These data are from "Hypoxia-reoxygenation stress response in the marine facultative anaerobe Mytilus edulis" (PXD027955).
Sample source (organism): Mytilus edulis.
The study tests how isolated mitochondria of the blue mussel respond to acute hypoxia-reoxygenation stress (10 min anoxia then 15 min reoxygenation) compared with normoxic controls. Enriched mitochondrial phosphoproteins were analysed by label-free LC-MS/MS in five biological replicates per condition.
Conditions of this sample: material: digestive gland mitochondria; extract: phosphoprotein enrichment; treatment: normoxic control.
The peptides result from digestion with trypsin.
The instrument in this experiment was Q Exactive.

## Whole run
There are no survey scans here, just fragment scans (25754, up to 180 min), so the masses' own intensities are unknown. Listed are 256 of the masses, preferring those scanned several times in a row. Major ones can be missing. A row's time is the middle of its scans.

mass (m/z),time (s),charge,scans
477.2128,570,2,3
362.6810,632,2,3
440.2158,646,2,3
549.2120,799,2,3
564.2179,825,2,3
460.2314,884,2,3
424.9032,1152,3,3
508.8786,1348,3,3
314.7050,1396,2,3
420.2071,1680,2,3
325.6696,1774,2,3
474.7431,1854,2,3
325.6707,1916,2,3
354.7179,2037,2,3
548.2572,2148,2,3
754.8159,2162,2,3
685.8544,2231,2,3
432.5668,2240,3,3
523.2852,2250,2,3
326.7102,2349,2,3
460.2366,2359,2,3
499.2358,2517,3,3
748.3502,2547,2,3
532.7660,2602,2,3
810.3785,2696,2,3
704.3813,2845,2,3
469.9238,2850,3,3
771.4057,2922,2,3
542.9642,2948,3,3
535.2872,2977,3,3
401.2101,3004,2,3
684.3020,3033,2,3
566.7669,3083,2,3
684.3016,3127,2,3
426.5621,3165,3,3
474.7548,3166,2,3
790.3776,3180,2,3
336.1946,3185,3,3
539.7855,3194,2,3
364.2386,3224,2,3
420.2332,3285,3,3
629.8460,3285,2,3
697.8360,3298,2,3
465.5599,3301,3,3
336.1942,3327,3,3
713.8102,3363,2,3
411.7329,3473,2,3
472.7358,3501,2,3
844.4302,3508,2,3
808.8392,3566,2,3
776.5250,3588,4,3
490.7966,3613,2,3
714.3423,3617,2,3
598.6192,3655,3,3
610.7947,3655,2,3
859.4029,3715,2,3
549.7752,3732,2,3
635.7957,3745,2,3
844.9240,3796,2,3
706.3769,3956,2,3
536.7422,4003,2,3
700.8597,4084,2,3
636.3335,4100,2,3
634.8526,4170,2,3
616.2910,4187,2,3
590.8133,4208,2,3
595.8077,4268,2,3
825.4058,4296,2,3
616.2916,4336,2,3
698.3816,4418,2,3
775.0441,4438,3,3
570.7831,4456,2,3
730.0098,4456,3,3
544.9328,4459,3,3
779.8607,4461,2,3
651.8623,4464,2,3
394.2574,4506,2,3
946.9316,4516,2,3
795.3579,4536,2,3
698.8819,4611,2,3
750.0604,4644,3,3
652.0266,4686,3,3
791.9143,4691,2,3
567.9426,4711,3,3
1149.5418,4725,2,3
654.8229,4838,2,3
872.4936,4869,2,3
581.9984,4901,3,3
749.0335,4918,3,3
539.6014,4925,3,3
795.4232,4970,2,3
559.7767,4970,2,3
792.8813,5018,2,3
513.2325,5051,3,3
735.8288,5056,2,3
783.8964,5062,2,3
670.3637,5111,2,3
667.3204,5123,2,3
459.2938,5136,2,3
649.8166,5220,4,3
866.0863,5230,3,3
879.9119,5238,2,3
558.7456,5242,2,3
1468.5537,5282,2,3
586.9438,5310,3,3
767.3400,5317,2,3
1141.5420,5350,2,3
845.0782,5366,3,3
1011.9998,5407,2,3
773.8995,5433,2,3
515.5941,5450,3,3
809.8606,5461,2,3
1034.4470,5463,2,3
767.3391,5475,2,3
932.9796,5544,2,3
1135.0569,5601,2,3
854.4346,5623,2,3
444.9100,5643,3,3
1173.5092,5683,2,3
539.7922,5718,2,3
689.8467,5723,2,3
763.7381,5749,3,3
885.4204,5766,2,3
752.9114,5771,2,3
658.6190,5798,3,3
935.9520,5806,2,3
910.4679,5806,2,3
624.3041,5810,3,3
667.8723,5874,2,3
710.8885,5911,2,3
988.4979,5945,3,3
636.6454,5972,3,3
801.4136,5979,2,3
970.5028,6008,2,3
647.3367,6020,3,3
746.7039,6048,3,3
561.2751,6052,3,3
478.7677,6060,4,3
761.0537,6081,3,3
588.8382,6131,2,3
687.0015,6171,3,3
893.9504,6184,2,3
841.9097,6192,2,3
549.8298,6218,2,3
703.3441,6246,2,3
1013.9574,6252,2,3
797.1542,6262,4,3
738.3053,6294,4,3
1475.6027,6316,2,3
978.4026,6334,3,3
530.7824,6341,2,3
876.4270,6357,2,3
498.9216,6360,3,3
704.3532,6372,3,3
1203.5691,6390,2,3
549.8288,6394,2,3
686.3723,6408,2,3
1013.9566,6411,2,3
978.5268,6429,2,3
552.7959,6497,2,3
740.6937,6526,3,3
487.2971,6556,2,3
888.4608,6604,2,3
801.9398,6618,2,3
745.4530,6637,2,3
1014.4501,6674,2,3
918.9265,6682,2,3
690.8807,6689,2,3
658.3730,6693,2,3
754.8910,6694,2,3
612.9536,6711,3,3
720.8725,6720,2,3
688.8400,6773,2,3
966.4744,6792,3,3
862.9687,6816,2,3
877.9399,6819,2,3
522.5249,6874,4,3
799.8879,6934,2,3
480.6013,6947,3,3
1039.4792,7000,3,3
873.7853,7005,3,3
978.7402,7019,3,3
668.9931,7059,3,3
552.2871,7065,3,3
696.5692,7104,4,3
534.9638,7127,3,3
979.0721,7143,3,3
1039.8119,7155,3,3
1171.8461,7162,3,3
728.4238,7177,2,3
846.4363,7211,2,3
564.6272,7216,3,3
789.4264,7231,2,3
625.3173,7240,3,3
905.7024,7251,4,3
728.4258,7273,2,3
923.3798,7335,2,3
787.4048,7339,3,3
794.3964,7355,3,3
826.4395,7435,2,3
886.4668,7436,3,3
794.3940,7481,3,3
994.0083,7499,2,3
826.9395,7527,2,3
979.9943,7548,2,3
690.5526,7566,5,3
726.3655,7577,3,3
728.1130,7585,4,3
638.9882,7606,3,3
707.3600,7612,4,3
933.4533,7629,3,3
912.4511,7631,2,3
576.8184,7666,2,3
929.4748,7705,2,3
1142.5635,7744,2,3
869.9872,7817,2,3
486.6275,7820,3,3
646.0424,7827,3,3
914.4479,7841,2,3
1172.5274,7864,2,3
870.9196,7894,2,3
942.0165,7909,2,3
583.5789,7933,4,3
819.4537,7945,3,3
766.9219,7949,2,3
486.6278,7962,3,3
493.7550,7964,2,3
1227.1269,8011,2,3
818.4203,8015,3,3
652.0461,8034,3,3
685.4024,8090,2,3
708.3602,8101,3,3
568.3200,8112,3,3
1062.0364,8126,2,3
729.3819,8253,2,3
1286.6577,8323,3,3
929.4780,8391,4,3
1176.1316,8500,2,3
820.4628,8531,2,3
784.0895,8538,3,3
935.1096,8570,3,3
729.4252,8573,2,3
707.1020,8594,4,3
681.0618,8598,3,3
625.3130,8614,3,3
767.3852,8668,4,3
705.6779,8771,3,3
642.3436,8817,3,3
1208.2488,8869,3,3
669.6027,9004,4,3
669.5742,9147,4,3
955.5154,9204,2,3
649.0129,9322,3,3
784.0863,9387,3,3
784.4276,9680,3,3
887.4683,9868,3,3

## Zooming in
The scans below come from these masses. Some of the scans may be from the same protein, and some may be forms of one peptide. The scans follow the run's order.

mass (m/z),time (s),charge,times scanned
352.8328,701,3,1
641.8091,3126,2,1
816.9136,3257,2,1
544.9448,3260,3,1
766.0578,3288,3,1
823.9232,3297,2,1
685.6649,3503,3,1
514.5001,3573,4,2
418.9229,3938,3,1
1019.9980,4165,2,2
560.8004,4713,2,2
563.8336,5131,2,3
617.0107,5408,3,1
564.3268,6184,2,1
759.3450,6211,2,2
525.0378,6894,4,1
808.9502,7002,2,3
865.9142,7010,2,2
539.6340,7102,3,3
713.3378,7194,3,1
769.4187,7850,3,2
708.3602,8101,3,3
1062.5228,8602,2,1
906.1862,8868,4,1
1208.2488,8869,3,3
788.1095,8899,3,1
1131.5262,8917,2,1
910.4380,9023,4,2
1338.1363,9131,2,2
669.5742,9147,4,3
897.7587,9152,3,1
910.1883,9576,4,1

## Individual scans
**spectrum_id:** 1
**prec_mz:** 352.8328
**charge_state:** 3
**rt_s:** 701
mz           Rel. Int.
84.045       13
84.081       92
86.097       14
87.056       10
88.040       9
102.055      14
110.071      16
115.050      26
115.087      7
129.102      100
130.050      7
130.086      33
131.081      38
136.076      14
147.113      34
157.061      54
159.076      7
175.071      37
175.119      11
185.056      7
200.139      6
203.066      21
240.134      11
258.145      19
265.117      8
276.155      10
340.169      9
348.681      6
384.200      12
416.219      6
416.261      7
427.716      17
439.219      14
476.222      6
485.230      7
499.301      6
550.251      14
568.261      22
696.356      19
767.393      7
Best match: SDSAKEYEK
Conf.: confident, 99%
Peaks accounted for:
y1 +K: 147.11
y2 +E: 276.16
y3 +Y: 439.22
y4 +E: 568.26
y5 +K: 696.36
y5²⁺: 348.68
y6 +A: 767.39
y6²⁺: 384.20
y7²⁺ +S: 427.72
y8²⁺ +D: 485.23
b2 +SD: 203.07
y1-H2O: 129.10
y1-NH3: 130.09
y2-H2O: 258.15
y4-H2O: 550.25
y5-NH3²⁺: 340.17
y8-H2O²⁺: 476.22
b2-H2O: 185.06
a2: 175.07
internal-SA-CO: 131.08
internal-SA: 159.08
internal-AK: 200.14
immonium E-H2O: 84.05
immonium K-NH3: 84.08
immonium D: 88.04
immonium E: 102.06
immonium Y: 136.08

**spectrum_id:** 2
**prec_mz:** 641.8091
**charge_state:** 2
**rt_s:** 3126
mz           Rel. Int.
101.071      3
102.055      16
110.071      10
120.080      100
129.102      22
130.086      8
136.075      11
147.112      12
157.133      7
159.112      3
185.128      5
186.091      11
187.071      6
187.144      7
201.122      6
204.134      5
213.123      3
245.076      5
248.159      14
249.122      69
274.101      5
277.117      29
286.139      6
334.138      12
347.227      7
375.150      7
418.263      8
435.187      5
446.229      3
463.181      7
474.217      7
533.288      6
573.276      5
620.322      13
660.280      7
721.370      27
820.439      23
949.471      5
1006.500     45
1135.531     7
Best match: FEGEVTSDAVTK
Conf.: confident, 99%
Peaks accounted for:
y1 +K: 147.11
y2 +T: 248.16
y3 +V: 347.23
y4 +A: 418.26
y5 +D: 533.29
y6 +S: 620.32
y7 +T: 721.37
y8 +V: 820.44
y9 +E: 949.47
y10 +G: 1006.50
y11 +E: 1135.53
b2 +FE: 277.12
b3 +G: 334.14
b4 +E: 463.18
y1-H2O: 129.10
y1-NH3: 130.09
a2: 249.12
a4: 435.19
internal-EG: 187.07
internal-VT: 201.12
internal-SDA: 274.10
internal-GEV: 286.14
internal-TSDA: 375.15
immonium E: 102.06
immonium F: 120.08

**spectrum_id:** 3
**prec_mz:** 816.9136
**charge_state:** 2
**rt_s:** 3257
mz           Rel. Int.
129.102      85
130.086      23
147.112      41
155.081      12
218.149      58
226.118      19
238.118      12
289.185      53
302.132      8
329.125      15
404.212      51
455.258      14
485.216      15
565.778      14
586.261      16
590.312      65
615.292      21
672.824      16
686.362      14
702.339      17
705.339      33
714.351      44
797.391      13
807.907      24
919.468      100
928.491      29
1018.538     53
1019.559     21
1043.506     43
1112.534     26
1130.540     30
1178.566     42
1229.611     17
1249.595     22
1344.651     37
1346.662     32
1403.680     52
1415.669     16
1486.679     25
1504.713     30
Best match: KTGPAC[Carbamidomethyl]VTLDSVDAAK
Conf.: confident, 99%
Peaks accounted for:
y1 +K: 147.11
y2 +A: 218.15
y3 +A: 289.19
y4 +D: 404.21
y6 +SV: 590.31
y7 +D: 705.34
y9 +TL: 919.47
y10 +V: 1018.54
y11 +C[Carbamidomethyl]: 1178.57
y12 +A: 1249.60
y13 +P: 1346.66
y14 +G: 1403.68
y14²⁺: 702.34
y15 +T: 1504.71
b5: 455.26
b6 +C[Carbamidomethyl]: 615.29
b7 +V: 714.35
b9 +TL: 928.49
b10 +D: 1043.51
b11 +S: 1130.54
b11²⁺: 565.78
b12 +V: 1229.61
b13 +D: 1344.65
b13²⁺: 672.82
b14 +A: 1415.67
y1-H2O: 129.10
y1-NH3: 130.09
b8-H2O: 797.39
b11-H2O: 1112.53
a7: 686.36
p-H2O²⁺: 807.91
internal-GP: 155.08
internal-GPA: 226.12
internal-DSV: 302.13
internal-PAC[Carbamidomethyl]: 329.13

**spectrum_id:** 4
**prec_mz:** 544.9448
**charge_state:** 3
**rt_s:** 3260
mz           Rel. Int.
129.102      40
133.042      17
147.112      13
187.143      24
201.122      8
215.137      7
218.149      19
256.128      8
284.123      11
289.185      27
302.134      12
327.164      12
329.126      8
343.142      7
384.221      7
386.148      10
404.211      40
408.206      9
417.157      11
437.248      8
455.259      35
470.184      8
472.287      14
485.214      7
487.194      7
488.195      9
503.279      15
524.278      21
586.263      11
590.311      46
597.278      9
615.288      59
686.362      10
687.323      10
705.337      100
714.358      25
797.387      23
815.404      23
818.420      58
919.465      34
The same neutral mass as scan 3, at another charge and at about the same time. Shared peaks include that scan's b7, y1, y2, y3, y4, y6, y7 and y9.
Best match: KTGPAC[Carbamidomethyl]VTLDSVDAAK
Conf.: confident, 99%
Peaks accounted for:
y1 +K: 147.11
y2 +A: 218.15
y3 +A: 289.19
y4 +D: 404.21
y5 +V: 503.28
y6 +S: 590.31
y7 +D: 705.34
y8 +L: 818.42
y9 +T: 919.47
b4: 384.22
b5 +A: 455.26
b6 +C[Carbamidomethyl]: 615.29
b7 +V: 714.36
b8 +T: 815.40
b8²⁺: 408.21
y1-H2O: 129.10
y2-NH3: 201.12
y7-H2O: 687.32
b5-H2O: 437.25
b6-H2O: 597.28
b8-H2O: 797.39
a7: 686.36
internal-TL-CO: 187.14
internal-TL: 215.14
internal-TGP: 256.13
internal-DSV-H2O: 284.12
internal-DSV: 302.13
internal-TGPA: 327.16
internal-PAC[Carbamidomethyl]: 329.13
internal-GPAC[Carbamidomethyl]: 386.15
internal-DSVD: 417.16
immonium C(cam): 133.04

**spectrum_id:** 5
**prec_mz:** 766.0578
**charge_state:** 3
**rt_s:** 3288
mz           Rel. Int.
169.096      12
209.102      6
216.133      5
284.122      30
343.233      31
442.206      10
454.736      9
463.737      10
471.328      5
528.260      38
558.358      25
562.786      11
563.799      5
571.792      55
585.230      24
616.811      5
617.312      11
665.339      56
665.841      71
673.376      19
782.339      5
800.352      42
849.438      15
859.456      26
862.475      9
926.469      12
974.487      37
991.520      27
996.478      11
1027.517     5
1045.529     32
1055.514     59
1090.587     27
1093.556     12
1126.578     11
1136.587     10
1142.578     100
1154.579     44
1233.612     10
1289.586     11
Best match: LKAHLM[Oxidation]SEEVPADWDSKPVK
Conf.: confident, 99%
Peaks accounted for:
y3 +PVK: 343.23
y4 +K: 471.33
y5 +S: 558.36
y6 +D: 673.38
y7 +W: 859.46
y8 +D: 974.49
y9 +A: 1045.53
y10 +P: 1142.58
y10²⁺: 571.79
b8: 926.47
b8²⁺: 463.74
b9 +E: 1055.51
b9²⁺: 528.26
b10 +V: 1154.58
y9-H2O: 1027.52
y10-H2O²⁺: 562.79
b8-CH4SO: 862.48
b8-H2O²⁺: 454.74
b9-CH4SO: 991.52
b10-CH4SO: 1090.59
b11-H2O: 1233.61
b11-H2O²⁺: 617.31
a10: 1126.58
internal-PA: 169.10
internal-AH: 209.10
internal-SK: 216.13
internal-PAD: 284.12
internal-PADWD: 585.23

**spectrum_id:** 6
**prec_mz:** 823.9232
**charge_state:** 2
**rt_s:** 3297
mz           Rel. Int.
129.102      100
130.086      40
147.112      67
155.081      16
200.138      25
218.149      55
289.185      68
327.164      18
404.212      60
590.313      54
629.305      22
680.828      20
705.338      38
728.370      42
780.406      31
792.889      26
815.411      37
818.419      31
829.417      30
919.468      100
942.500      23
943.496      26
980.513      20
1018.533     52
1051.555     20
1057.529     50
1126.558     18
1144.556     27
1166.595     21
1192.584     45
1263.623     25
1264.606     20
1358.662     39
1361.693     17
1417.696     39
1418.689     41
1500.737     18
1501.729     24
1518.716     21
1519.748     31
Relative to scan 3, the neutral mass is about 14.02 Da heavier. Recurring here: scan 3's y1, y2, y3, y4, y6, y7, y9 and y10. Shifted by that mass: that scan's b6 to 629.31, b7 to 728.37, b9 to 942.50, b10 to 1057.53, b11 to 1144.56.
Best match: KTGPAC[Propionamide]VTLDSVDAAK
Conf.: fairly confident, 90%
Peaks accounted for:
y1 +K: 147.11
y2 +A: 218.15
y3 +A: 289.19
y4 +D: 404.21
y6 +SV: 590.31
y7 +D: 705.34
y8 +L: 818.42
y9 +T: 919.47
y10 +V: 1018.53
y11 +C[Propionamide]: 1192.58
y12 +A: 1263.62
y13²⁺ +P: 680.83
y14 +G: 1417.70
y15 +T: 1518.72
b6: 629.31
b7 +V: 728.37
b8 +T: 829.42
b9 +L: 942.50
b10 +D: 1057.53
b11 +S: 1144.56
b13 +VD: 1358.66
b15 +AA: 1500.74
y1-H2O: 129.10
y1-NH3: 130.09
y2-H2O: 200.14
y15-NH3: 1501.73
b11-H2O: 1126.56
p-NH3²⁺: 815.41
internal-GP: 155.08
internal-TGPA: 327.16
b9+i: 943.50
y14+i: 1418.69

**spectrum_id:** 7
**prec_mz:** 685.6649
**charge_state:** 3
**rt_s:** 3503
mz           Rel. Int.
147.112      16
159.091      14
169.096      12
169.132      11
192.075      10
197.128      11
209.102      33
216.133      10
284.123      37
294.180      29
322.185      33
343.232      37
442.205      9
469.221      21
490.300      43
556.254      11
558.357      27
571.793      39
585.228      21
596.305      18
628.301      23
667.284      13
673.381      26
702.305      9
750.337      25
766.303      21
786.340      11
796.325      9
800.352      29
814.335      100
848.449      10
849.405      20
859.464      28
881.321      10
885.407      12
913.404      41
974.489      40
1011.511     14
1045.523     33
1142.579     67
Compared with scan 5, this peptide measures about 241.18 Da lighter. Recurring here: scan 5's y3, y5, y6, y7, y8, y9, y10 and y10²⁺. Moved by the same mass: scan 5's b9 to 814.34 (b7 here), b10 to 913.40 (b8 here).
Best match: AHLM[Oxidation]SEEVPADWDSKPVK
Conf.: confident, 99%
Peaks accounted for:
y1 +K: 147.11
y3 +PV: 343.23
y5 +SK: 558.36
y6 +D: 673.38
y7 +W: 859.46
y8 +D: 974.49
y9 +A: 1045.52
y10 +P: 1142.58
y10²⁺: 571.79
b2 +AH: 209.10
b3 +L: 322.19
b4 +M[Oxidation]: 469.22
b5 +S: 556.25
b7 +EE: 814.34
b8 +V: 913.40
b6-H2O: 667.28
b7-CH4SO: 750.34
b7-H2O: 796.33
b8-CH4SO: 849.41
a7: 786.34
a8: 885.41
internal-PA: 169.10
internal-VP-CO: 169.13
internal-VP: 197.13
internal-SK: 216.13
internal-PAD: 284.12
internal-PADWD: 585.23
immonium W: 159.09

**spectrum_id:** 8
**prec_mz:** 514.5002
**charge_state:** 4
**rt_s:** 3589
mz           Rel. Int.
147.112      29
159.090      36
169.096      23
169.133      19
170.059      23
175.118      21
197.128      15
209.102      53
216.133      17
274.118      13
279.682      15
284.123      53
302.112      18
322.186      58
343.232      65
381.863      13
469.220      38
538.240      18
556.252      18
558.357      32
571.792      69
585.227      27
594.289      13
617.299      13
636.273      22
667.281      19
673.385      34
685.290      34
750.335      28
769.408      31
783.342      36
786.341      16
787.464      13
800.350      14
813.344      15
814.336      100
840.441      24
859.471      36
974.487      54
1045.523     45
Same neutral mass as scan 7, in a different charge state. Shared peaks include that scan's y1, y3, y5, y6, y7, y8, y9 and y10²⁺.
Best match: AHLM[Oxidation]SEEVPADWDSKPVK
Conf.: confident, 99%
Peaks accounted for:
y1 +K: 147.11
y3 +PV: 343.23
y5 +SK: 558.36
y5²⁺: 279.68
y6 +D: 673.39
y7 +W: 859.47
y8 +D: 974.49
y9 +A: 1045.52
y10²⁺ +P: 571.79
b2 +AH: 209.10
b3 +L: 322.19
b4 +M[Oxidation]: 469.22
b5 +S: 556.25
b6 +E: 685.29
b7 +E: 814.34
b5-H2O: 538.24
b6-H2O: 667.28
b7-CH4SO: 750.34
a7: 786.34
internal-PA: 169.10
internal-VP-CO: 169.13
internal-VP: 197.13
internal-SK: 216.13
internal-DW-CO: 274.12
internal-PAD: 284.12
internal-DW: 302.11
internal-PADWD: 585.23
immonium W: 159.09

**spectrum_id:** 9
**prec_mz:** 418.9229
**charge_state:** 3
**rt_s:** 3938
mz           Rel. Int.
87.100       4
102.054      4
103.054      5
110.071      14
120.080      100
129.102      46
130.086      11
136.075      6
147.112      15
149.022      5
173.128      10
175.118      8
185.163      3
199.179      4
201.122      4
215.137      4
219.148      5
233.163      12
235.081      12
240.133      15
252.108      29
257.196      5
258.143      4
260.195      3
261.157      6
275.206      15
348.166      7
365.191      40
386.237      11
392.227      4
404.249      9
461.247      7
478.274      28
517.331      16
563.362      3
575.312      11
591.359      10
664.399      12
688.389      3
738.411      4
Best match: NHILLFLEKK
Conf.: confident, 99%
Peaks accounted for:
y1 +K: 147.11
y2 +K: 275.21
y3 +E: 404.25
y4 +L: 517.33
y5 +F: 664.40
b2 +NH: 252.11
b3 +I: 365.19
b4 +L: 478.27
b5 +L: 591.36
y1-H2O: 129.10
y1-NH3: 130.09
y2-H2O: 257.20
y3-H2O: 386.24
b2-NH3: 235.08
b3-NH3: 348.17
b4-NH3: 461.25
a5: 563.36
internal-LF-CO: 233.16
internal-EK-H2O: 240.13
internal-EK: 258.14
internal-LF: 261.16
immonium E: 102.05
immonium H: 110.07
immonium F: 120.08

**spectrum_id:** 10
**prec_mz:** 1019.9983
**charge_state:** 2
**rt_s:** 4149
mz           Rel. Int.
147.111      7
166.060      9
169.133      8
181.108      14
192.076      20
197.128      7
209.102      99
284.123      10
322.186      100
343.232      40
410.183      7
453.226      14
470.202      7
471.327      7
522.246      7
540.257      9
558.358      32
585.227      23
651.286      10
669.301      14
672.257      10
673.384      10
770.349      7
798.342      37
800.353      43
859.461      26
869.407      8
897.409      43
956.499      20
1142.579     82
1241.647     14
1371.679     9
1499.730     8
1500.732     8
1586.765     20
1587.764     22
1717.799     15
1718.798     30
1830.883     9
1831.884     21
Compared with scan 8, the neutral mass is about 15.99 Da lighter. Shared peaks include scan 8's b2, b3, y1, y3, y5, y6 and y7. Moved by the same mass: scan 8's b4 to 453.23, b5 to 540.26, b6 to 669.30, b7 to 798.34.
Best match: AHLMSEEVPADWDSKPVK
Conf.: confident, 99%
Peaks accounted for:
y1 +K: 147.11
y3 +PV: 343.23
y4 +K: 471.33
y5 +S: 558.36
y6 +D: 673.38
y7 +W: 859.46
y10 +PAD: 1142.58
y11 +V: 1241.65
y13 +EE: 1499.73
y14 +S: 1586.77
y15 +M: 1717.80
y16 +L: 1830.88
b2 +AH: 209.10
b3 +L: 322.19
b4 +M: 453.23
b5 +S: 540.26
b6 +E: 669.30
b7 +E: 798.34
b8 +V: 897.41
b5-H2O: 522.25
b6-H2O: 651.29
a2: 181.11
a7: 770.35
internal-VP-CO: 169.13
internal-VP: 197.13
internal-PAD: 284.12
internal-PADW: 470.20
internal-PADWD: 585.23
internal-PADWDS: 672.26
y13+i: 1500.73
y14+i: 1587.76
y15+i: 1718.80

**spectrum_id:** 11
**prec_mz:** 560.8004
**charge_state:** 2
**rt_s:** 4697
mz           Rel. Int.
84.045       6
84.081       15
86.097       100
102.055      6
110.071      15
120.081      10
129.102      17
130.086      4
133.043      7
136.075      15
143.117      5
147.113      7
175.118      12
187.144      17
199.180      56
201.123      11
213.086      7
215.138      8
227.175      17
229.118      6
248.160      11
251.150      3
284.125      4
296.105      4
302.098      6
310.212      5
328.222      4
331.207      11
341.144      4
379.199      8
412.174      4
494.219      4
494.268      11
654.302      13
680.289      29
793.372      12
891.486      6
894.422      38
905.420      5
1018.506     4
Best match: LITLGEDMTK
Conf.: confident, 99%
Peaks accounted for:
y1 +K: 147.11
y2 +T: 248.16
y3 +M: 379.20
y6 +GED: 680.29
y7 +L: 793.37
y8 +T: 894.42
b2 +LI: 227.18
b3 +T: 328.22
y1-H2O: 129.10
y1-NH3: 130.09
b3-H2O: 310.21
a2: 199.18
internal-IT-CO: 187.14
internal-IT: 215.14
internal-GED: 302.10
immonium E-H2O: 84.05
immonium K-NH3: 84.08
immonium L/I: 86.10
immonium E: 102.06

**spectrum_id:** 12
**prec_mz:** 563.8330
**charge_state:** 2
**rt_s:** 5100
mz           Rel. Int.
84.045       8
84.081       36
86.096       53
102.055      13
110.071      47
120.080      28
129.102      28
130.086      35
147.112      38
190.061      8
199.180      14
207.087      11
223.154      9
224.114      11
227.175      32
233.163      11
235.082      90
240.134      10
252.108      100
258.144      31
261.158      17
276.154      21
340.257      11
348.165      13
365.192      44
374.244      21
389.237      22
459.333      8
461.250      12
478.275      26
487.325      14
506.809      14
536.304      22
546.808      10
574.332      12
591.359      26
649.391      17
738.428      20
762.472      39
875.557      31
Relative to scan 9, this peptide measures about 128.10 Da lighter. Shared peaks include scan 9's b2, b3, b4, b5 and y1. Shifted by that mass: scan 9's y3 to 276.15 (y2 here), y4 to 389.24 (y3 here), y5 to 536.30 (y4 here).
Best match: NHILLFLEK
Conf.: confident, 99%
Peaks accounted for:
y1 +K: 147.11
y2 +E: 276.15
y3 +L: 389.24
y4 +F: 536.30
y5 +L: 649.39
y6 +L: 762.47
y7 +I: 875.56
y8²⁺ +H: 506.81
b2 +NH: 252.11
b3 +I: 365.19
b4 +L: 478.28
b5 +L: 591.36
b6 +F: 738.43
y1-H2O: 129.10
y1-NH3: 130.09
y2-H2O: 258.14
b2-NH3: 235.08
b3-NH3: 348.17
b4-NH3: 461.25
b5-NH3: 574.33
a2: 224.11
internal-IL-CO: 199.18
internal-IL: 227.18
internal-LF-CO: 233.16
internal-LF: 261.16
internal-ILL: 340.26
internal-LLF: 374.24
internal-ILLF: 487.33
immonium E-H2O: 84.05
immonium K-NH3: 84.08
immonium L/I: 86.10
immonium E: 102.06
immonium H: 110.07
immonium F: 120.08

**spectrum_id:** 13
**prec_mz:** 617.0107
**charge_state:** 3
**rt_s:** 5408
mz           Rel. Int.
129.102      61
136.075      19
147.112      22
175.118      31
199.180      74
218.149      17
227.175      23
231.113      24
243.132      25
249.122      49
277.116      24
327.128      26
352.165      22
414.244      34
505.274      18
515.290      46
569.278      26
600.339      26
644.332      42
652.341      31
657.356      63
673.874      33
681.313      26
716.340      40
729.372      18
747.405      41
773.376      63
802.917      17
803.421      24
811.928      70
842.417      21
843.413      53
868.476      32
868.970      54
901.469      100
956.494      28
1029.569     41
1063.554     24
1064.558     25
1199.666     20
Best match: ILEFFGLKKEETPAAR
Conf.: confident, 99%
Peaks accounted for:
y1 +R: 175.12
y4 +PAA: 414.24
y5 +T: 515.29
y6 +E: 644.33
y7 +E: 773.38
y8 +K: 901.47
y9 +K: 1029.57
y11 +GL: 1199.67
y11²⁺: 600.34
y12²⁺ +F: 673.87
y13²⁺ +F: 747.41
y14²⁺ +E: 811.93
y15²⁺ +L: 868.48
b2 +IL: 227.18
y14-H2O²⁺: 802.92
y14-NH3²⁺: 803.42
a2: 199.18
internal-LE: 243.13
internal-EF-CO: 249.12
internal-EF: 277.12
internal-FFG: 352.17

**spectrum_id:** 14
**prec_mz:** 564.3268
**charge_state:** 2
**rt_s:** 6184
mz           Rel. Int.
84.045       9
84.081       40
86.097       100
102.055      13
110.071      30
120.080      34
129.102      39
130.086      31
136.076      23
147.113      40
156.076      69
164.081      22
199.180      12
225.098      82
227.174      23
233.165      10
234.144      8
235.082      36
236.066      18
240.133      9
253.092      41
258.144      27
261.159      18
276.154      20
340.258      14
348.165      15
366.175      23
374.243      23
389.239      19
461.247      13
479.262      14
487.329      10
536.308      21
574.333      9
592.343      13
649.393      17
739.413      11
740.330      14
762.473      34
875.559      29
Relative to scan 12, this peptide measures about 0.99 Da heavier. Shared peaks include that scan's y1, y2, y3, y4, y5, y6 and y7. Moved by the same mass: scan 12's b2 to 253.09, b3 to 366.18, b4 to 479.26, b5 to 592.34, b6 to 739.41.
Best match: N[Deamidated]HILLFLEK
Conf.: confident, 99%
Peaks accounted for:
y1 +K: 147.11
y2 +E: 276.15
y3 +L: 389.24
y4 +F: 536.31
y5 +L: 649.39
y6 +L: 762.47
y7 +I: 875.56
b2 +N[Deamidated]H: 253.09
b3 +I: 366.18
b4 +L: 479.26
b4²⁺: 240.13
b5 +L: 592.34
b6 +F: 739.41
y1-H2O: 129.10
y1-NH3: 130.09
y2-H2O: 258.14
b2-H2O: 235.08
b2-NH3: 236.07
b3-H2O: 348.17
b4-H2O: 461.25
b5-H2O: 574.33
a2: 225.10
internal-IL-CO: 199.18
internal-IL: 227.17
internal-LF-CO: 233.17
internal-LF: 261.16
internal-ILL: 340.26
internal-LLF: 374.24
internal-ILLF: 487.33
immonium E-H2O: 84.05
immonium K-NH3: 84.08
immonium L/I: 86.10
immonium E: 102.06
immonium H: 110.07
immonium F: 120.08

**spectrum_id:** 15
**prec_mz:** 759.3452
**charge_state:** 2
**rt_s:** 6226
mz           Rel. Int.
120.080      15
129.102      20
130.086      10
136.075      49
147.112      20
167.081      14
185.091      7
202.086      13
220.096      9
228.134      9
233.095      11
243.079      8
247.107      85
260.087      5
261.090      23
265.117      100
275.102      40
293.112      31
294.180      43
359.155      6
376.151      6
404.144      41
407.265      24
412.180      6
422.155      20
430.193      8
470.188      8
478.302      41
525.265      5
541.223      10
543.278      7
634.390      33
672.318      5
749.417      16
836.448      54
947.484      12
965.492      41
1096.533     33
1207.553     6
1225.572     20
Best match: EYEMESDGVALFK
Conf.: confident, 99%
Peaks accounted for:
y1 +K: 147.11
y2 +F: 294.18
y3 +L: 407.27
y4 +A: 478.30
y6 +GV: 634.39
y7 +D: 749.42
y8 +S: 836.45
y9 +E: 965.49
y10 +M: 1096.53
y11 +E: 1225.57
b2 +EY: 293.11
b3 +E: 422.16
y1-H2O: 129.10
y1-NH3: 130.09
y9-H2O: 947.48
y11-H2O: 1207.55
b2-H2O: 275.10
b3-H2O: 404.14
a2: 265.12
internal-GVA: 228.13
internal-EM-CO: 233.10
internal-EM-H2O: 243.08
internal-SDG: 260.09
internal-EM: 261.09
internal-SDGV: 359.16
immonium F: 120.08
immonium Y: 136.08

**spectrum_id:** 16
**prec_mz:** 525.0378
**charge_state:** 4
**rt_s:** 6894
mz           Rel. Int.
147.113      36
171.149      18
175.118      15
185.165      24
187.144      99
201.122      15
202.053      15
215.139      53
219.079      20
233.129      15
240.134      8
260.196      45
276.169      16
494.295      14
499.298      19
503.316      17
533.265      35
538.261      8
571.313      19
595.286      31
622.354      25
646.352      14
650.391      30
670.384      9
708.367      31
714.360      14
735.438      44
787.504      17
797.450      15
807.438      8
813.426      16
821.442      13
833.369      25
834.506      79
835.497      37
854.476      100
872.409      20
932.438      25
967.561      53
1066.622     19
Best match: AM[Oxidation]IEKDEVVVIGFFKDLK
Conf.: confident, 99%
Peaks accounted for:
y1 +K: 147.11
y2 +L: 260.20
y4 +KD: 503.32
y5 +F: 650.39
y6 +F: 797.45
y7 +G: 854.48
y8 +I: 967.56
y9 +V: 1066.62
b2 +AM[Oxidation]: 219.08
b7: 833.37
b8 +V: 932.44
internal-FFKD: 538.26

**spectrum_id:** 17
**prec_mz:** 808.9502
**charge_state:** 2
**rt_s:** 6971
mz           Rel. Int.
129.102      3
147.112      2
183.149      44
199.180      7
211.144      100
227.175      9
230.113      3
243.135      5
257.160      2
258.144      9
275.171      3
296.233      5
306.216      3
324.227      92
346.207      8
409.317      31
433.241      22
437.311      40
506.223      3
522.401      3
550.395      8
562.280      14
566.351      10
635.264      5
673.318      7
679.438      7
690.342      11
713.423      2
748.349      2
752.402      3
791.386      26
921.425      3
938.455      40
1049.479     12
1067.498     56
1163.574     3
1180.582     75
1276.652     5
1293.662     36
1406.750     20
Best match: LPLIIEFTQESAQK
Conf.: confident, 99%
Peaks accounted for:
y1 +K: 147.11
y2 +Q: 275.17
y3 +A: 346.21
y4 +S: 433.24
y5 +E: 562.28
y6 +Q: 690.34
y7 +T: 791.39
y8 +F: 938.46
y9 +E: 1067.50
y10 +I: 1180.58
y11 +I: 1293.66
y12 +L: 1406.75
y13²⁺ +P: 752.40
b2 +LP: 211.14
b3 +L: 324.23
b4 +I: 437.31
b5 +I: 550.40
b6 +E: 679.44
y1-H2O: 129.10
y2-H2O: 257.16
y2-NH3: 258.14
y6-NH3: 673.32
y8-NH3: 921.43
y9-H2O: 1049.48
b3-H2O: 306.22
a2: 183.15
a3: 296.23
a4: 409.32
a5: 522.40
internal-LI-CO: 199.18
internal-LI: 227.18
internal-TQ: 230.11
internal-IE: 243.14
internal-EFTQ: 506.22
internal-PLIIE: 566.35
internal-PLIIEF: 713.42

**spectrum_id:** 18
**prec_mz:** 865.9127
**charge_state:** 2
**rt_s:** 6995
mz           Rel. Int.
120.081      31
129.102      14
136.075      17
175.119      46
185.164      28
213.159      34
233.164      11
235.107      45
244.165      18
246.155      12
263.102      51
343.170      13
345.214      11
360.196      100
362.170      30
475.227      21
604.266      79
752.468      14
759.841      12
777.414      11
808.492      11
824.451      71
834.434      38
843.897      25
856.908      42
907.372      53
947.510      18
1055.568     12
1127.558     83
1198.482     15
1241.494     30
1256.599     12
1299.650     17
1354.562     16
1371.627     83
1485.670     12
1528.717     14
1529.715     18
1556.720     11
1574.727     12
Best match: VLFITLDTSDEDNAR, carrying a sodium ion in place of a proton (+21.982 Da) at an undetermined site
Conf.: fairly confident, 90%
Peaks accounted for:
y1 +R: 175.12
y2 +A: 246.16
y3 +N: 360.20
y4 +D: 475.23
y5 +E: 604.27
y8 +TSD: 907.37
y13²⁺: 759.84
b2 +VL: 213.16
b7: 824.45
b10 +TSD: 1127.56
b11 +E: 1256.60
b12 +D: 1371.63
b13 +N: 1485.67
b14 +A: 1556.72
y3-NH3: 343.17
y11-NH3: 1241.49
y12-NH3: 1354.56
a2: 185.16
a14: 1528.72
p-H2O²⁺: 856.91
immonium F: 120.08
a14+i: 1529.72

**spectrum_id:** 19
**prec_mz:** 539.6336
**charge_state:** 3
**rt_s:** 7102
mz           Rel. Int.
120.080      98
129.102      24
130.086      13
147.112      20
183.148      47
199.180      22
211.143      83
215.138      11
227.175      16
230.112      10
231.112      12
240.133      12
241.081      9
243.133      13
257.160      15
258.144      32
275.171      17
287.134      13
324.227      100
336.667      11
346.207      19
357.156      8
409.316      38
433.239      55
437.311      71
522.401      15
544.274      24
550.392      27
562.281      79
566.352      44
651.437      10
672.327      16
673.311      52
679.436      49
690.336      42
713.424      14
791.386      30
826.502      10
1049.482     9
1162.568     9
The same neutral mass as scan 17, at another charge, but 2 min later. Shared peaks include that scan's b6, y1, y2, y3, y4, y5, y6 and y7.
Best match: LPLIIEFTQESAQK
Conf.: confident, 98%
Peaks accounted for:
y1 +K: 147.11
y2 +Q: 275.17
y3 +A: 346.21
y4 +S: 433.24
y5 +E: 562.28
y6 +Q: 690.34
y7 +T: 791.39
b2 +LP: 211.14
b3 +L: 324.23
b4 +I: 437.31
b5 +I: 550.39
b6 +E: 679.44
b7 +F: 826.50
y1-H2O: 129.10
y1-NH3: 130.09
y2-H2O: 257.16
y2-NH3: 258.14
y5-H2O: 544.27
y6-H2O: 672.33
y6-NH3: 673.31
y6-H2O²⁺: 336.67
y9-H2O: 1049.48
y10-H2O: 1162.57
a2: 183.15
a4: 409.32
a5: 522.40
a6: 651.44
internal-LI-CO: 199.18
internal-IE-CO: 215.14
internal-LI: 227.18
internal-TQ: 230.11
internal-IE: 243.13
internal-SAQ: 287.13
internal-PLIIE: 566.35
internal-PLIIEF: 713.42
immonium F: 120.08

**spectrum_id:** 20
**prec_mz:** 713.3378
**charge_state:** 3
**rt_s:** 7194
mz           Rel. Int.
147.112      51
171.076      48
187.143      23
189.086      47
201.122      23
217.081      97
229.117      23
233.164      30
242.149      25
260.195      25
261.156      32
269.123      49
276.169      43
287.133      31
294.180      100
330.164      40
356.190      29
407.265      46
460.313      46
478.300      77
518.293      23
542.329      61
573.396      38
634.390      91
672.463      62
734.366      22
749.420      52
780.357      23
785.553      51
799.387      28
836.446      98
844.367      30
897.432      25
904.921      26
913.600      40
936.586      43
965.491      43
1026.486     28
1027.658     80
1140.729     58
Compared with scan 15, this peptide measures about 620.32 Da heavier. The peaks in common include that scan's y1, y2, y3, y4, y6, y7, y8 and y9.
Best match: TDIFKEYEM[Oxidation]ESDGVALFK
Conf.: confident, 99%
Peaks accounted for:
y1 +K: 147.11
y2 +F: 294.18
y3 +L: 407.27
y4 +A: 478.30
y6 +GV: 634.39
y7 +D: 749.42
y8 +S: 836.45
y9 +E: 965.49
y15²⁺: 904.92
b2 +TD: 217.08
b3 +I: 330.16
b6 +FKE: 734.37
b7 +Y: 897.43
y2-H2O: 276.17
a2: 189.09
internal-DI-CO: 201.12
internal-DI: 229.12
internal-IFKE: 518.29

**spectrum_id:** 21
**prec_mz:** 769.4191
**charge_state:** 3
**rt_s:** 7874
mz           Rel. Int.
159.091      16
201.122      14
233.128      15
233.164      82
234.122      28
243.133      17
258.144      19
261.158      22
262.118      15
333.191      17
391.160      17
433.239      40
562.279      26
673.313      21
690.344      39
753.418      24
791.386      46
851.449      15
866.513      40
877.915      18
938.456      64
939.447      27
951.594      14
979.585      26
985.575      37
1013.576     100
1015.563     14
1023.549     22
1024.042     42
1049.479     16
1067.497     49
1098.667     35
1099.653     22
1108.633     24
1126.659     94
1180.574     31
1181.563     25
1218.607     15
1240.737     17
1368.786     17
Best match: FISAN[Deamidated]RLPLIIEFTQESAQK
Conf.: tentative, 40%
Peaks accounted for:
y4: 433.24
y5 +E: 562.28
y7 +TQ: 791.39
y8 +F: 938.46
y9 +E: 1067.50
y10 +I: 1180.57
y18²⁺: 1023.55
b2 +FI: 261.16
b9: 1013.58
b10 +I: 1126.66
b12 +IE: 1368.79
y2-NH3: 258.14
y6-NH3: 673.31
y9-H2O: 1049.48
a2: 233.16
a9: 985.58
a10: 1098.67
internal-IS: 201.12
internal-IE: 243.13
y18²⁺+i: 1024.04

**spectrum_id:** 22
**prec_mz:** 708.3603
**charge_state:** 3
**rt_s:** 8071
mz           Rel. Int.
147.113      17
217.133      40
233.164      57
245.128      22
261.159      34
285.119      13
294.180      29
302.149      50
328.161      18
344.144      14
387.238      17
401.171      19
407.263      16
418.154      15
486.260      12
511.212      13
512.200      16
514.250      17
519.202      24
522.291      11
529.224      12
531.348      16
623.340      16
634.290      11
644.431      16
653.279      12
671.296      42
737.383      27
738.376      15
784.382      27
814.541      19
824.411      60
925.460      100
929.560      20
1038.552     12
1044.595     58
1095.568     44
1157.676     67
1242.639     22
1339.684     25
Best match: AAQGIDDIPFGITSNTDIFK
Conf.: confident, 99%
Peaks accounted for:
y1 +K: 147.11
y2 +F: 294.18
y3 +I: 407.26
y4 +D: 522.29
y5 +T: 623.34
y6 +N: 737.38
y7 +S: 824.41
y8 +T: 925.46
y9 +I: 1038.55
y10 +G: 1095.57
y11 +F: 1242.64
y12 +P: 1339.68
b4: 328.16
b7 +IDD: 671.30
b8 +I: 784.38
b7-H2O: 653.28
internal-PF-CO: 217.13
internal-IF-CO: 233.16
internal-PF: 245.13
internal-IF: 261.16
internal-PFG: 302.15
internal-IDD: 344.14
internal-SNTD: 418.15

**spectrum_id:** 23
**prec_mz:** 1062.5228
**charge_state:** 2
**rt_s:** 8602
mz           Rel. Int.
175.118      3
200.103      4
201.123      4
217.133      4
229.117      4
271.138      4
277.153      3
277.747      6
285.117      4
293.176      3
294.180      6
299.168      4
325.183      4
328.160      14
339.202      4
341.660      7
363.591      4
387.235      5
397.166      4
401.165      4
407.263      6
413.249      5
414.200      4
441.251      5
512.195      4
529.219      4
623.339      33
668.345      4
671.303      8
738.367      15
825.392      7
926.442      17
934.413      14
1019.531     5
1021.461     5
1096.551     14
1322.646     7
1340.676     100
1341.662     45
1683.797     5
Compared with scan 22, the neutral mass is about 0.97 Da heavier. Recurring here: that scan's b4, b7, y2, y3 and y5. Shifted by that mass: scan 22's y6 to 738.37, y7 to 825.39, y8 to 926.44, y10 to 1096.55, y12 to 1340.68.
Best match: AAQGIDDIPFGITSN[Deamidated]TDIFK
Conf.: confident, 99%
Peaks accounted for:
y2 +FK: 294.18
y3 +I: 407.26
y5 +TD: 623.34
y6 +N[Deamidated]: 738.37
y7 +S: 825.39
y8 +T: 926.44
y10 +GI: 1096.55
y12 +PF: 1340.68
y15 +DDI: 1683.80
b3 +AAQ: 271.14
b4 +G: 328.16
b5 +I: 441.25
b7 +DD: 671.30
y2-NH3: 277.15
y12-H2O: 1322.65
a5: 413.25
internal-AQ: 200.10
internal-ID-CO: 201.12
internal-ID: 229.12
internal-QGI: 299.17
internal-GIDD: 401.17
internal-QGID: 414.20

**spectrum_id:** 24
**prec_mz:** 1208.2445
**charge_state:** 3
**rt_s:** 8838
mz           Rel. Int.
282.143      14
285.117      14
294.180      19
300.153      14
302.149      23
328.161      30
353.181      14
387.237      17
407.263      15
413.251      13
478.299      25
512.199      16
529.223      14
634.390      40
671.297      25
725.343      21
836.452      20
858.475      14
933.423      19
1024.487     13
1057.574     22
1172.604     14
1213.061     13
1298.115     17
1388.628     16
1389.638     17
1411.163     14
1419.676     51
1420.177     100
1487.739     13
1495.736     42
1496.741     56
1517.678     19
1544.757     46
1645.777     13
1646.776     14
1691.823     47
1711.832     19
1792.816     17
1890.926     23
Against scan 23, the neutral mass is about 1498.68 Da heavier. The peaks in common include scan 23's b4, b7, y2 and y3.
Best match: AAQGIDDIPFGITSN[Deamidated]TDIFKEYEMESDGVALFK
Conf.: leaning, 75%
Next best: AAQGIDDIPFGITSNTDIFKEYEMESDGVALFK picked at isotope +1 (doubtful, 5%)
Either deamidation, or the instrument picked a heavier isotope.
Peaks accounted for (top candidate):
y2 +FK: 294.18
y3 +L: 407.26
y4 +A: 478.30
y6 +GV: 634.39
y8 +SD: 836.45
y12: 1388.63
y13 +E: 1517.68
y14 +K: 1645.78
y15 +F: 1792.82
y21²⁺: 1213.06
y23²⁺ +GI: 1298.12
y25²⁺ +PF: 1420.18
b4: 328.16
b7 +IDD: 671.30
y25-H2O²⁺: 1411.16
internal-PFG: 302.15
y12+i: 1389.64
y14+i: 1646.78

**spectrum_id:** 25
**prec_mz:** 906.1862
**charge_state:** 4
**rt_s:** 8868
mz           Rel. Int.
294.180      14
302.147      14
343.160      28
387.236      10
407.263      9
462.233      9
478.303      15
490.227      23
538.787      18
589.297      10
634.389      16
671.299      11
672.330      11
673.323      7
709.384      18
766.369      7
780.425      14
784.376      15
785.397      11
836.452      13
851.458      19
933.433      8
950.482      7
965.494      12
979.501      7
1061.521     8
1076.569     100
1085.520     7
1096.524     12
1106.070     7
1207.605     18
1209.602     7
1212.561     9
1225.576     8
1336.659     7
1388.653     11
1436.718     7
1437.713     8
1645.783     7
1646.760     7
Relative to scan 22, this peptide measures about 1498.66 Da heavier. The peaks in common include scan 22's b7, b8, y2 and y3. Shifted by that mass: that scan's y1 to 1645.78 (y14 here).
Best match: AAQGIDDIPFGITSNTDIFKEYEMESDGVALFK
Conf.: fairly confident, 90%
Peaks accounted for:
y2 +FK: 294.18
y3 +L: 407.26
y4 +A: 478.30
y6 +GV: 634.39
y8 +SD: 836.45
y9 +E: 965.49
y10 +M: 1096.52
y11 +E: 1225.58
y12 +Y: 1388.65
y14 +KE: 1645.78
y18²⁺: 1061.52
y21²⁺ +TSN: 1212.56
b7: 671.30
b8 +I: 784.38
b11 +PFG: 1085.52
b8-H2O: 766.37
internal-PFG: 302.15
internal-DGVA: 343.16

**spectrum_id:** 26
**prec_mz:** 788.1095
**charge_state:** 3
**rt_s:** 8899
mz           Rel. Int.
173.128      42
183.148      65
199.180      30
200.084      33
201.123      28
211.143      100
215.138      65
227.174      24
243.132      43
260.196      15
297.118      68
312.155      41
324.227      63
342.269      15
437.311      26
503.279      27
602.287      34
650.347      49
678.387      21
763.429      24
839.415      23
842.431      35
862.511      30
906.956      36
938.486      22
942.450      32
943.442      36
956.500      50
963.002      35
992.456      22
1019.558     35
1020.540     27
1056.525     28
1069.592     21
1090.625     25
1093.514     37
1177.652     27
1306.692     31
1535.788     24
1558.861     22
Best match: LPLIIEFTQESAQKIFGGEIK picked at isotope +1
Conf.: confident, 98%
Peaks accounted for:
y2 +IK: 260.20
y5 +GGE: 503.28
y6 +F: 650.35
y7 +I: 763.43
y10 +AQK: 1090.63
y11 +S: 1177.65
y12 +E: 1306.69
y14 +TQ: 1535.79
y17²⁺ +IEF: 963.00
b2 +LP: 211.14
b3 +L: 324.23
b4 +I: 437.31
a2: 183.15

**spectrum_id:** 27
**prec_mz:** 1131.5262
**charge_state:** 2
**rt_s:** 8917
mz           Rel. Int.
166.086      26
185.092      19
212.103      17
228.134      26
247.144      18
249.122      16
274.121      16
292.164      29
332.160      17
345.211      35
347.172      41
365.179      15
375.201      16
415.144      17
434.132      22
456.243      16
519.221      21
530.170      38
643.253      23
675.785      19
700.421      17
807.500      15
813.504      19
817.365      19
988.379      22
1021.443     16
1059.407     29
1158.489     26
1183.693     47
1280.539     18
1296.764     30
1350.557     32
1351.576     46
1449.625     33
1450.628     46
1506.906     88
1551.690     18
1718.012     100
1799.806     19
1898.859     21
Best match: YKPDSDDLSEEAVTTFVQAF
Conf.: fairly confident, 90%
Peaks accounted for:
y1 +F: 166.09
y3 +QA: 365.18
b2 +YK: 292.16
b9: 1021.44
b12 +EEA: 1350.56
b12²⁺: 675.79
b13 +V: 1449.63
y3-H2O: 347.17
b15-H2O²⁺: 817.37
b13+i: 1450.63

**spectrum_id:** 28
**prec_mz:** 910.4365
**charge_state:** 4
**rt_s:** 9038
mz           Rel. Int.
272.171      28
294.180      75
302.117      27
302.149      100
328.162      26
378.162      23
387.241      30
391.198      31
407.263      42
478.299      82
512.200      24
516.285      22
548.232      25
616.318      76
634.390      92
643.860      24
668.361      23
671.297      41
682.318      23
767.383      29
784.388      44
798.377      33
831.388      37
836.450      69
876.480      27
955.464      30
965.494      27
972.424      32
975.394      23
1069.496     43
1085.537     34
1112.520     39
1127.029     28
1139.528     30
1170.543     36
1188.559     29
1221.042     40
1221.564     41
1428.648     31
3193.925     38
Against scan 25, this peptide measures about 17.00 Da heavier. Recurring here: scan 25's b8, b11, y2, y3, y4, y6, y8 and y9. Moved by the same mass, divided by the ion's charge: that scan's y21²⁺ to 1221.04.
Best match: AAQGIDDIPFGITSN[Deamidated]TDIFKEYEM[Oxidation]ESDGVALFK
Conf.: fairly confident, 90%
Next best: AAQGIDDIPFGITSNTDIFKEYEM[Oxidation]ESDGVALFK picked at isotope +1 (doubtful, 5%)
Either deamidation, or the instrument picked a heavier isotope.
Peaks accounted for (top candidate):
y2 +FK: 294.18
y3 +L: 407.26
y4 +A: 478.30
y6 +GV: 634.39
y8 +SD: 836.45
y9 +E: 965.49
y10 +M[Oxidation]: 1112.52
y14²⁺: 831.39
y18²⁺: 1069.50
y19²⁺ +N[Deamidated]: 1127.03
y20²⁺ +S: 1170.54
y21²⁺ +T: 1221.04
b4: 328.16
b7 +IDD: 671.30
b8 +I: 784.39
b11 +PFG: 1085.54
internal-PFG: 302.15

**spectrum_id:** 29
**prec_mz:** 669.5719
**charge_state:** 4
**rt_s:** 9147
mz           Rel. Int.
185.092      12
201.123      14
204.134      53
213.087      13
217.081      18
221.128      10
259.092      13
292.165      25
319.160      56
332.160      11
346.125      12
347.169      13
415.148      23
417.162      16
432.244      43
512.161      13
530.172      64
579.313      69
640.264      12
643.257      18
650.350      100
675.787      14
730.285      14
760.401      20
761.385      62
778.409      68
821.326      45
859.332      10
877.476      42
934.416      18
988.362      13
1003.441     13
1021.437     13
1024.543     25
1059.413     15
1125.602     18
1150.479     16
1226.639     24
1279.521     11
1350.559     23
Relative to scan 27, the neutral mass is about 413.22 Da heavier. Shared peaks include scan 27's b2, b9, b12 and b12²⁺. Shifted by that mass: scan 27's y1 to 579.31 (y5 here), y3 to 778.41 (y7 here).
Best match: YKPDSDDLSEEAVTTFVQAFLDGK
Conf.: confident, 99%
Peaks accounted for:
y2 +GK: 204.13
y3 +D: 319.16
y4 +L: 432.24
y5 +F: 579.31
y6 +A: 650.35
y7 +Q: 778.41
y8 +V: 877.48
y9 +F: 1024.54
y11 +TT: 1226.64
b2 +YK: 292.17
b7: 821.33
b8 +L: 934.42
b9 +S: 1021.44
b10 +E: 1150.48
b11 +E: 1279.52
b11²⁺: 640.26
b12 +A: 1350.56
b12²⁺: 675.79
y7-H2O: 760.40
y7-NH3: 761.39
b9-H2O: 1003.44
internal-PD-CO: 185.09
internal-LS: 201.12
internal-PD: 213.09
internal-SE: 217.08
internal-EE: 259.09
internal-SEE: 346.13
internal-QAF: 347.17
internal-PDSD: 415.15
internal-SEEA: 417.16
internal-PDSDD: 530.17
internal-PDSDDL: 643.26

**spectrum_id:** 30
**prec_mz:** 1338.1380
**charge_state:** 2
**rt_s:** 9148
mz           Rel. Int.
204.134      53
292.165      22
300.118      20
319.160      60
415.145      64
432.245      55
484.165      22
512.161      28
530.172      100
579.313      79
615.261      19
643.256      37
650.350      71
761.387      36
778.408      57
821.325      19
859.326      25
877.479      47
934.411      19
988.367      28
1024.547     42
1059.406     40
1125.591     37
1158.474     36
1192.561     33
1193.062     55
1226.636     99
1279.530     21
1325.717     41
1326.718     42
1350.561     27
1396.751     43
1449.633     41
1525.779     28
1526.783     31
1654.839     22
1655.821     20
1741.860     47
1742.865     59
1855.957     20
The same neutral mass as scan 29, at another charge and at about the same time. The peaks in common include that scan's y3, y4, y5, y6, y7, y8, y9 and y11.
Best match: YKPDSDDLSEEAVTTFVQAFLDGK
Conf.: confident, 99%
Peaks accounted for:
y2 +GK: 204.13
y3 +D: 319.16
y4 +L: 432.25
y5 +F: 579.31
y6 +A: 650.35
y7 +Q: 778.41
y8 +V: 877.48
y9 +F: 1024.55
y10 +T: 1125.59
y11 +T: 1226.64
y12 +V: 1325.72
y13 +A: 1396.75
y14 +E: 1525.78
y15 +E: 1654.84
y16 +S: 1741.86
y22²⁺: 1192.56
b2 +YK: 292.17
b7: 821.33
b8 +L: 934.41
b11 +SEE: 1279.53
b12 +A: 1350.56
b13 +V: 1449.63
y7-NH3: 761.39
internal-PDS: 300.12
internal-PDSD: 415.15
internal-PDSDD: 530.17
internal-PDSDDL: 643.26
y22²⁺+i: 1193.06
y12+i: 1326.72
y14+i: 1526.78
y16+i: 1742.87

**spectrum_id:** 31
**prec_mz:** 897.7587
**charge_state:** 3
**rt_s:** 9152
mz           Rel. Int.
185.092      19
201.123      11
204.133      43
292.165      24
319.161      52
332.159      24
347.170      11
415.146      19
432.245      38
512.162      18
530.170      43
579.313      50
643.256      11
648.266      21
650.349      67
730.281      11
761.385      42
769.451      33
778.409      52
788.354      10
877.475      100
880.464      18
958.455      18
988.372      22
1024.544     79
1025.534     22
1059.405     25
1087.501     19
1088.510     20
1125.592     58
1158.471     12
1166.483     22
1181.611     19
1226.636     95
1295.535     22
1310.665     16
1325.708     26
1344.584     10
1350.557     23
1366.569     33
Compared with scan 30, the neutral mass is about 15.99 Da heavier. Shared peaks include that scan's y5, y6, y7, y8, y9, y10, y11 and y12. Shifted by that mass: that scan's b11 to 1295.54, b12 to 1366.57.
Best match: YKP[Oxidation]DSDDLSEEAVTTFVQAFLDGK
Conf.: leaning, 65%
Peaks accounted for:
y2 +GK: 204.13
y3 +D: 319.16
y4 +L: 432.25
y5 +F: 579.31
y6 +A: 650.35
y7 +Q: 778.41
y8 +V: 877.48
y9 +F: 1024.54
y10 +T: 1125.59
y11 +T: 1226.64
y12 +V: 1325.71
b2 +YK: 292.17
b10: 1166.48
b11 +E: 1295.54
b11²⁺: 648.27
b12 +A: 1366.57
y7-NH3: 761.39
internal-LS: 201.12
internal-QAF: 347.17

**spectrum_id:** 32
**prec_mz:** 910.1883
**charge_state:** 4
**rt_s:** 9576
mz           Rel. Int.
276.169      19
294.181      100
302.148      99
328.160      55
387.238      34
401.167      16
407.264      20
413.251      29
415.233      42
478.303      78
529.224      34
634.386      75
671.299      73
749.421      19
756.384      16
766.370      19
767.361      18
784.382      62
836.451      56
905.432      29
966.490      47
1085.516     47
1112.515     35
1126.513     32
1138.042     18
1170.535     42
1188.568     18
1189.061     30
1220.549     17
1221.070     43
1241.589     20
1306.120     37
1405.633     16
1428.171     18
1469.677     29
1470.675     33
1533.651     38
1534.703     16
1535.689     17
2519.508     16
Compared with scan 28, this peptide measures about 0.99 Da lighter. Shared peaks include scan 28's b8, b11, y2, y3, y4, y6, y8 and y10. Moved by the same mass, divided by the ion's charge: that scan's y19²⁺ to 1126.51, y21²⁺ to 1220.55.
Best match: AAQGIDDIPFGITSNTDIFKEYEM[Oxidation]ESDGVALFK
Conf.: fairly confident, 90%
Peaks accounted for:
y2 +FK: 294.18
y3 +L: 407.26
y4 +A: 478.30
y6 +GV: 634.39
y7 +D: 749.42
y8 +S: 836.45
y10 +M[Oxidation]E: 1112.52
y11 +E: 1241.59
y13 +EY: 1533.65
y19²⁺: 1126.51
y21²⁺ +TS: 1220.55
b4: 328.16
b7 +IDD: 671.30
b8 +I: 784.38
b11 +PFG: 1085.52
y2-H2O: 276.17
y13-CH4SO: 1469.68
y21-CH4SO²⁺: 1188.57
b8-H2O: 766.37
b8-NH3: 767.36
a8: 756.38
internal-PFG: 302.15
internal-GIDD: 401.17
internal-IPFG: 415.23
y21-CH4SO²⁺+i: 1189.06
y13-CH4SO+i: 1470.68

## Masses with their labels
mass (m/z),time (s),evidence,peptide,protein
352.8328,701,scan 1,SDSAKEYEK,Protein disulfide-isomerase (A0A8S3TYR7)
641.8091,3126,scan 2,FEGEVTSDAVTK,Protein disulfide-isomerase (A0A8S3TYR7)
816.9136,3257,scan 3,KTGPAC[Carbamidomethyl]VTLDSVDAAK,Protein disulfide-isomerase (A0A8S3TYR7)
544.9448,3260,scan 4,KTGPAC[Carbamidomethyl]VTLDSVDAAK,Protein disulfide-isomerase (A0A8S3TYR7)
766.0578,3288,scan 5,LKAHLM[Oxidation]SEEVPADWDSKPVK,Protein disulfide-isomerase (A0A8S3TYR7)
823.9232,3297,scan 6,KTGPAC[Propionamide]VTLDSVDAAK,Protein disulfide-isomerase (A0A8S3TYR7)
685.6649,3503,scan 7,AHLM[Oxidation]SEEVPADWDSKPVK,Protein disulfide-isomerase (A0A8S3TYR7)
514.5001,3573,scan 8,AHLM[Oxidation]SEEVPADWDSKPVK,Protein disulfide-isomerase (A0A8S3TYR7)
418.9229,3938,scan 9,NHILLFLEKK,Protein disulfide-isomerase (A0A8S3TYR7)
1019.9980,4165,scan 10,AHLMSEEVPADWDSKPVK,Protein disulfide-isomerase (A0A8S3TYR7)
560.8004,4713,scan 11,LITLGEDMTK,Protein disulfide-isomerase (A0A8S3TYR7)
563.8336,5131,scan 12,NHILLFLEK,Protein disulfide-isomerase (A0A8S3TYR7)
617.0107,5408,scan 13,ILEFFGLKKEETPAAR,Protein disulfide-isomerase (A0A8S3TYR7)
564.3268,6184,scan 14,N[Deamidated]HILLFLEK,Protein disulfide-isomerase (A0A8S3TYR7)
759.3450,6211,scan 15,EYEMESDGVALFK,Protein disulfide-isomerase (A0A8S3TYR7)
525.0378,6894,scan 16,AM[Oxidation]IEKDEVVVIGFFKDLK,Protein disulfide-isomerase (A0A8S3TYR7)
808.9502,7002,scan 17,LPLIIEFTQESAQK,Protein disulfide-isomerase (A0A8S3TYR7)
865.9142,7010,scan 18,"VLFITLDTSDEDNAR, carrying a sodium ion in place of a proton (+21.982 Da) at an undetermined site",Protein disulfide-isomerase (A0A8S3TYR7)
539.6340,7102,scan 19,LPLIIEFTQESAQK,Protein disulfide-isomerase (A0A8S3TYR7)
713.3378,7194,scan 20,TDIFKEYEM[Oxidation]ESDGVALFK,Protein disulfide-isomerase (A0A8S3TYR7)
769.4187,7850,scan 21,FISAN[Deamidated]RLPLIIEFTQESAQK (only a guess),"Protein disulfide-isomerase (A0A8S3TYR7), if the peptide is right"
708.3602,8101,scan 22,AAQGIDDIPFGITSNTDIFK,Protein disulfide-isomerase (A0A8S3TYR7)
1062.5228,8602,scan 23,AAQGIDDIPFGITSN[Deamidated]TDIFK,Protein disulfide-isomerase (A0A8S3TYR7)
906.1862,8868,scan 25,AAQGIDDIPFGITSNTDIFKEYEMESDGVALFK,Protein disulfide-isomerase (A0A8S3TYR7)
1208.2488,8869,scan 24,AAQGIDDIPFGITSN[Deamidated]TDIFKEYEMESDGVALFK (uncertain),"Protein disulfide-isomerase (A0A8S3TYR7), if the peptide is right"
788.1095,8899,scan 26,LPLIIEFTQESAQKIFGGEIK picked at isotope +1,Protein disulfide-isomerase (A0A8S3TYR7)
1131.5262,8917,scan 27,YKPDSDDLSEEAVTTFVQAF,Protein disulfide-isomerase (A0A8S3TYR7)
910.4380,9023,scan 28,AAQGIDDIPFGITSN[Deamidated]TDIFKEYEM[Oxidation]ESDGVALFK,Protein disulfide-isomerase (A0A8S3TYR7)
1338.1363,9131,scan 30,YKPDSDDLSEEAVTTFVQAFLDGK,Protein disulfide-isomerase (A0A8S3TYR7)
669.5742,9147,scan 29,YKPDSDDLSEEAVTTFVQAFLDGK,Protein disulfide-isomerase (A0A8S3TYR7)
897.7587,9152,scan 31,YKP[Oxidation]DSDDLSEEAVTTFVQAFLDGK (uncertain),"Protein disulfide-isomerase (A0A8S3TYR7), if the peptide is right"
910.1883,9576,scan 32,AAQGIDDIPFGITSNTDIFKEYEM[Oxidation]ESDGVALFK,Protein disulfide-isomerase (A0A8S3TYR7)

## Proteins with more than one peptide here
- Scans 1, 2, 3, 4, 5, 6, 7, 8, 9, 10, 11, 12, 13, 14, 15, 16, 17, 18, 19, 20, 22, 23, 25, 26, 27, 28, 29, 30 and 32: 19 peptides of Protein disulfide-isomerase (MEDL_49254, A0A8S3TYR7). These scans cover residues 128-203, 212-223, 230-260 and 282-366 of its 497 residues. Scans 21, 24 and 31 may belong here too.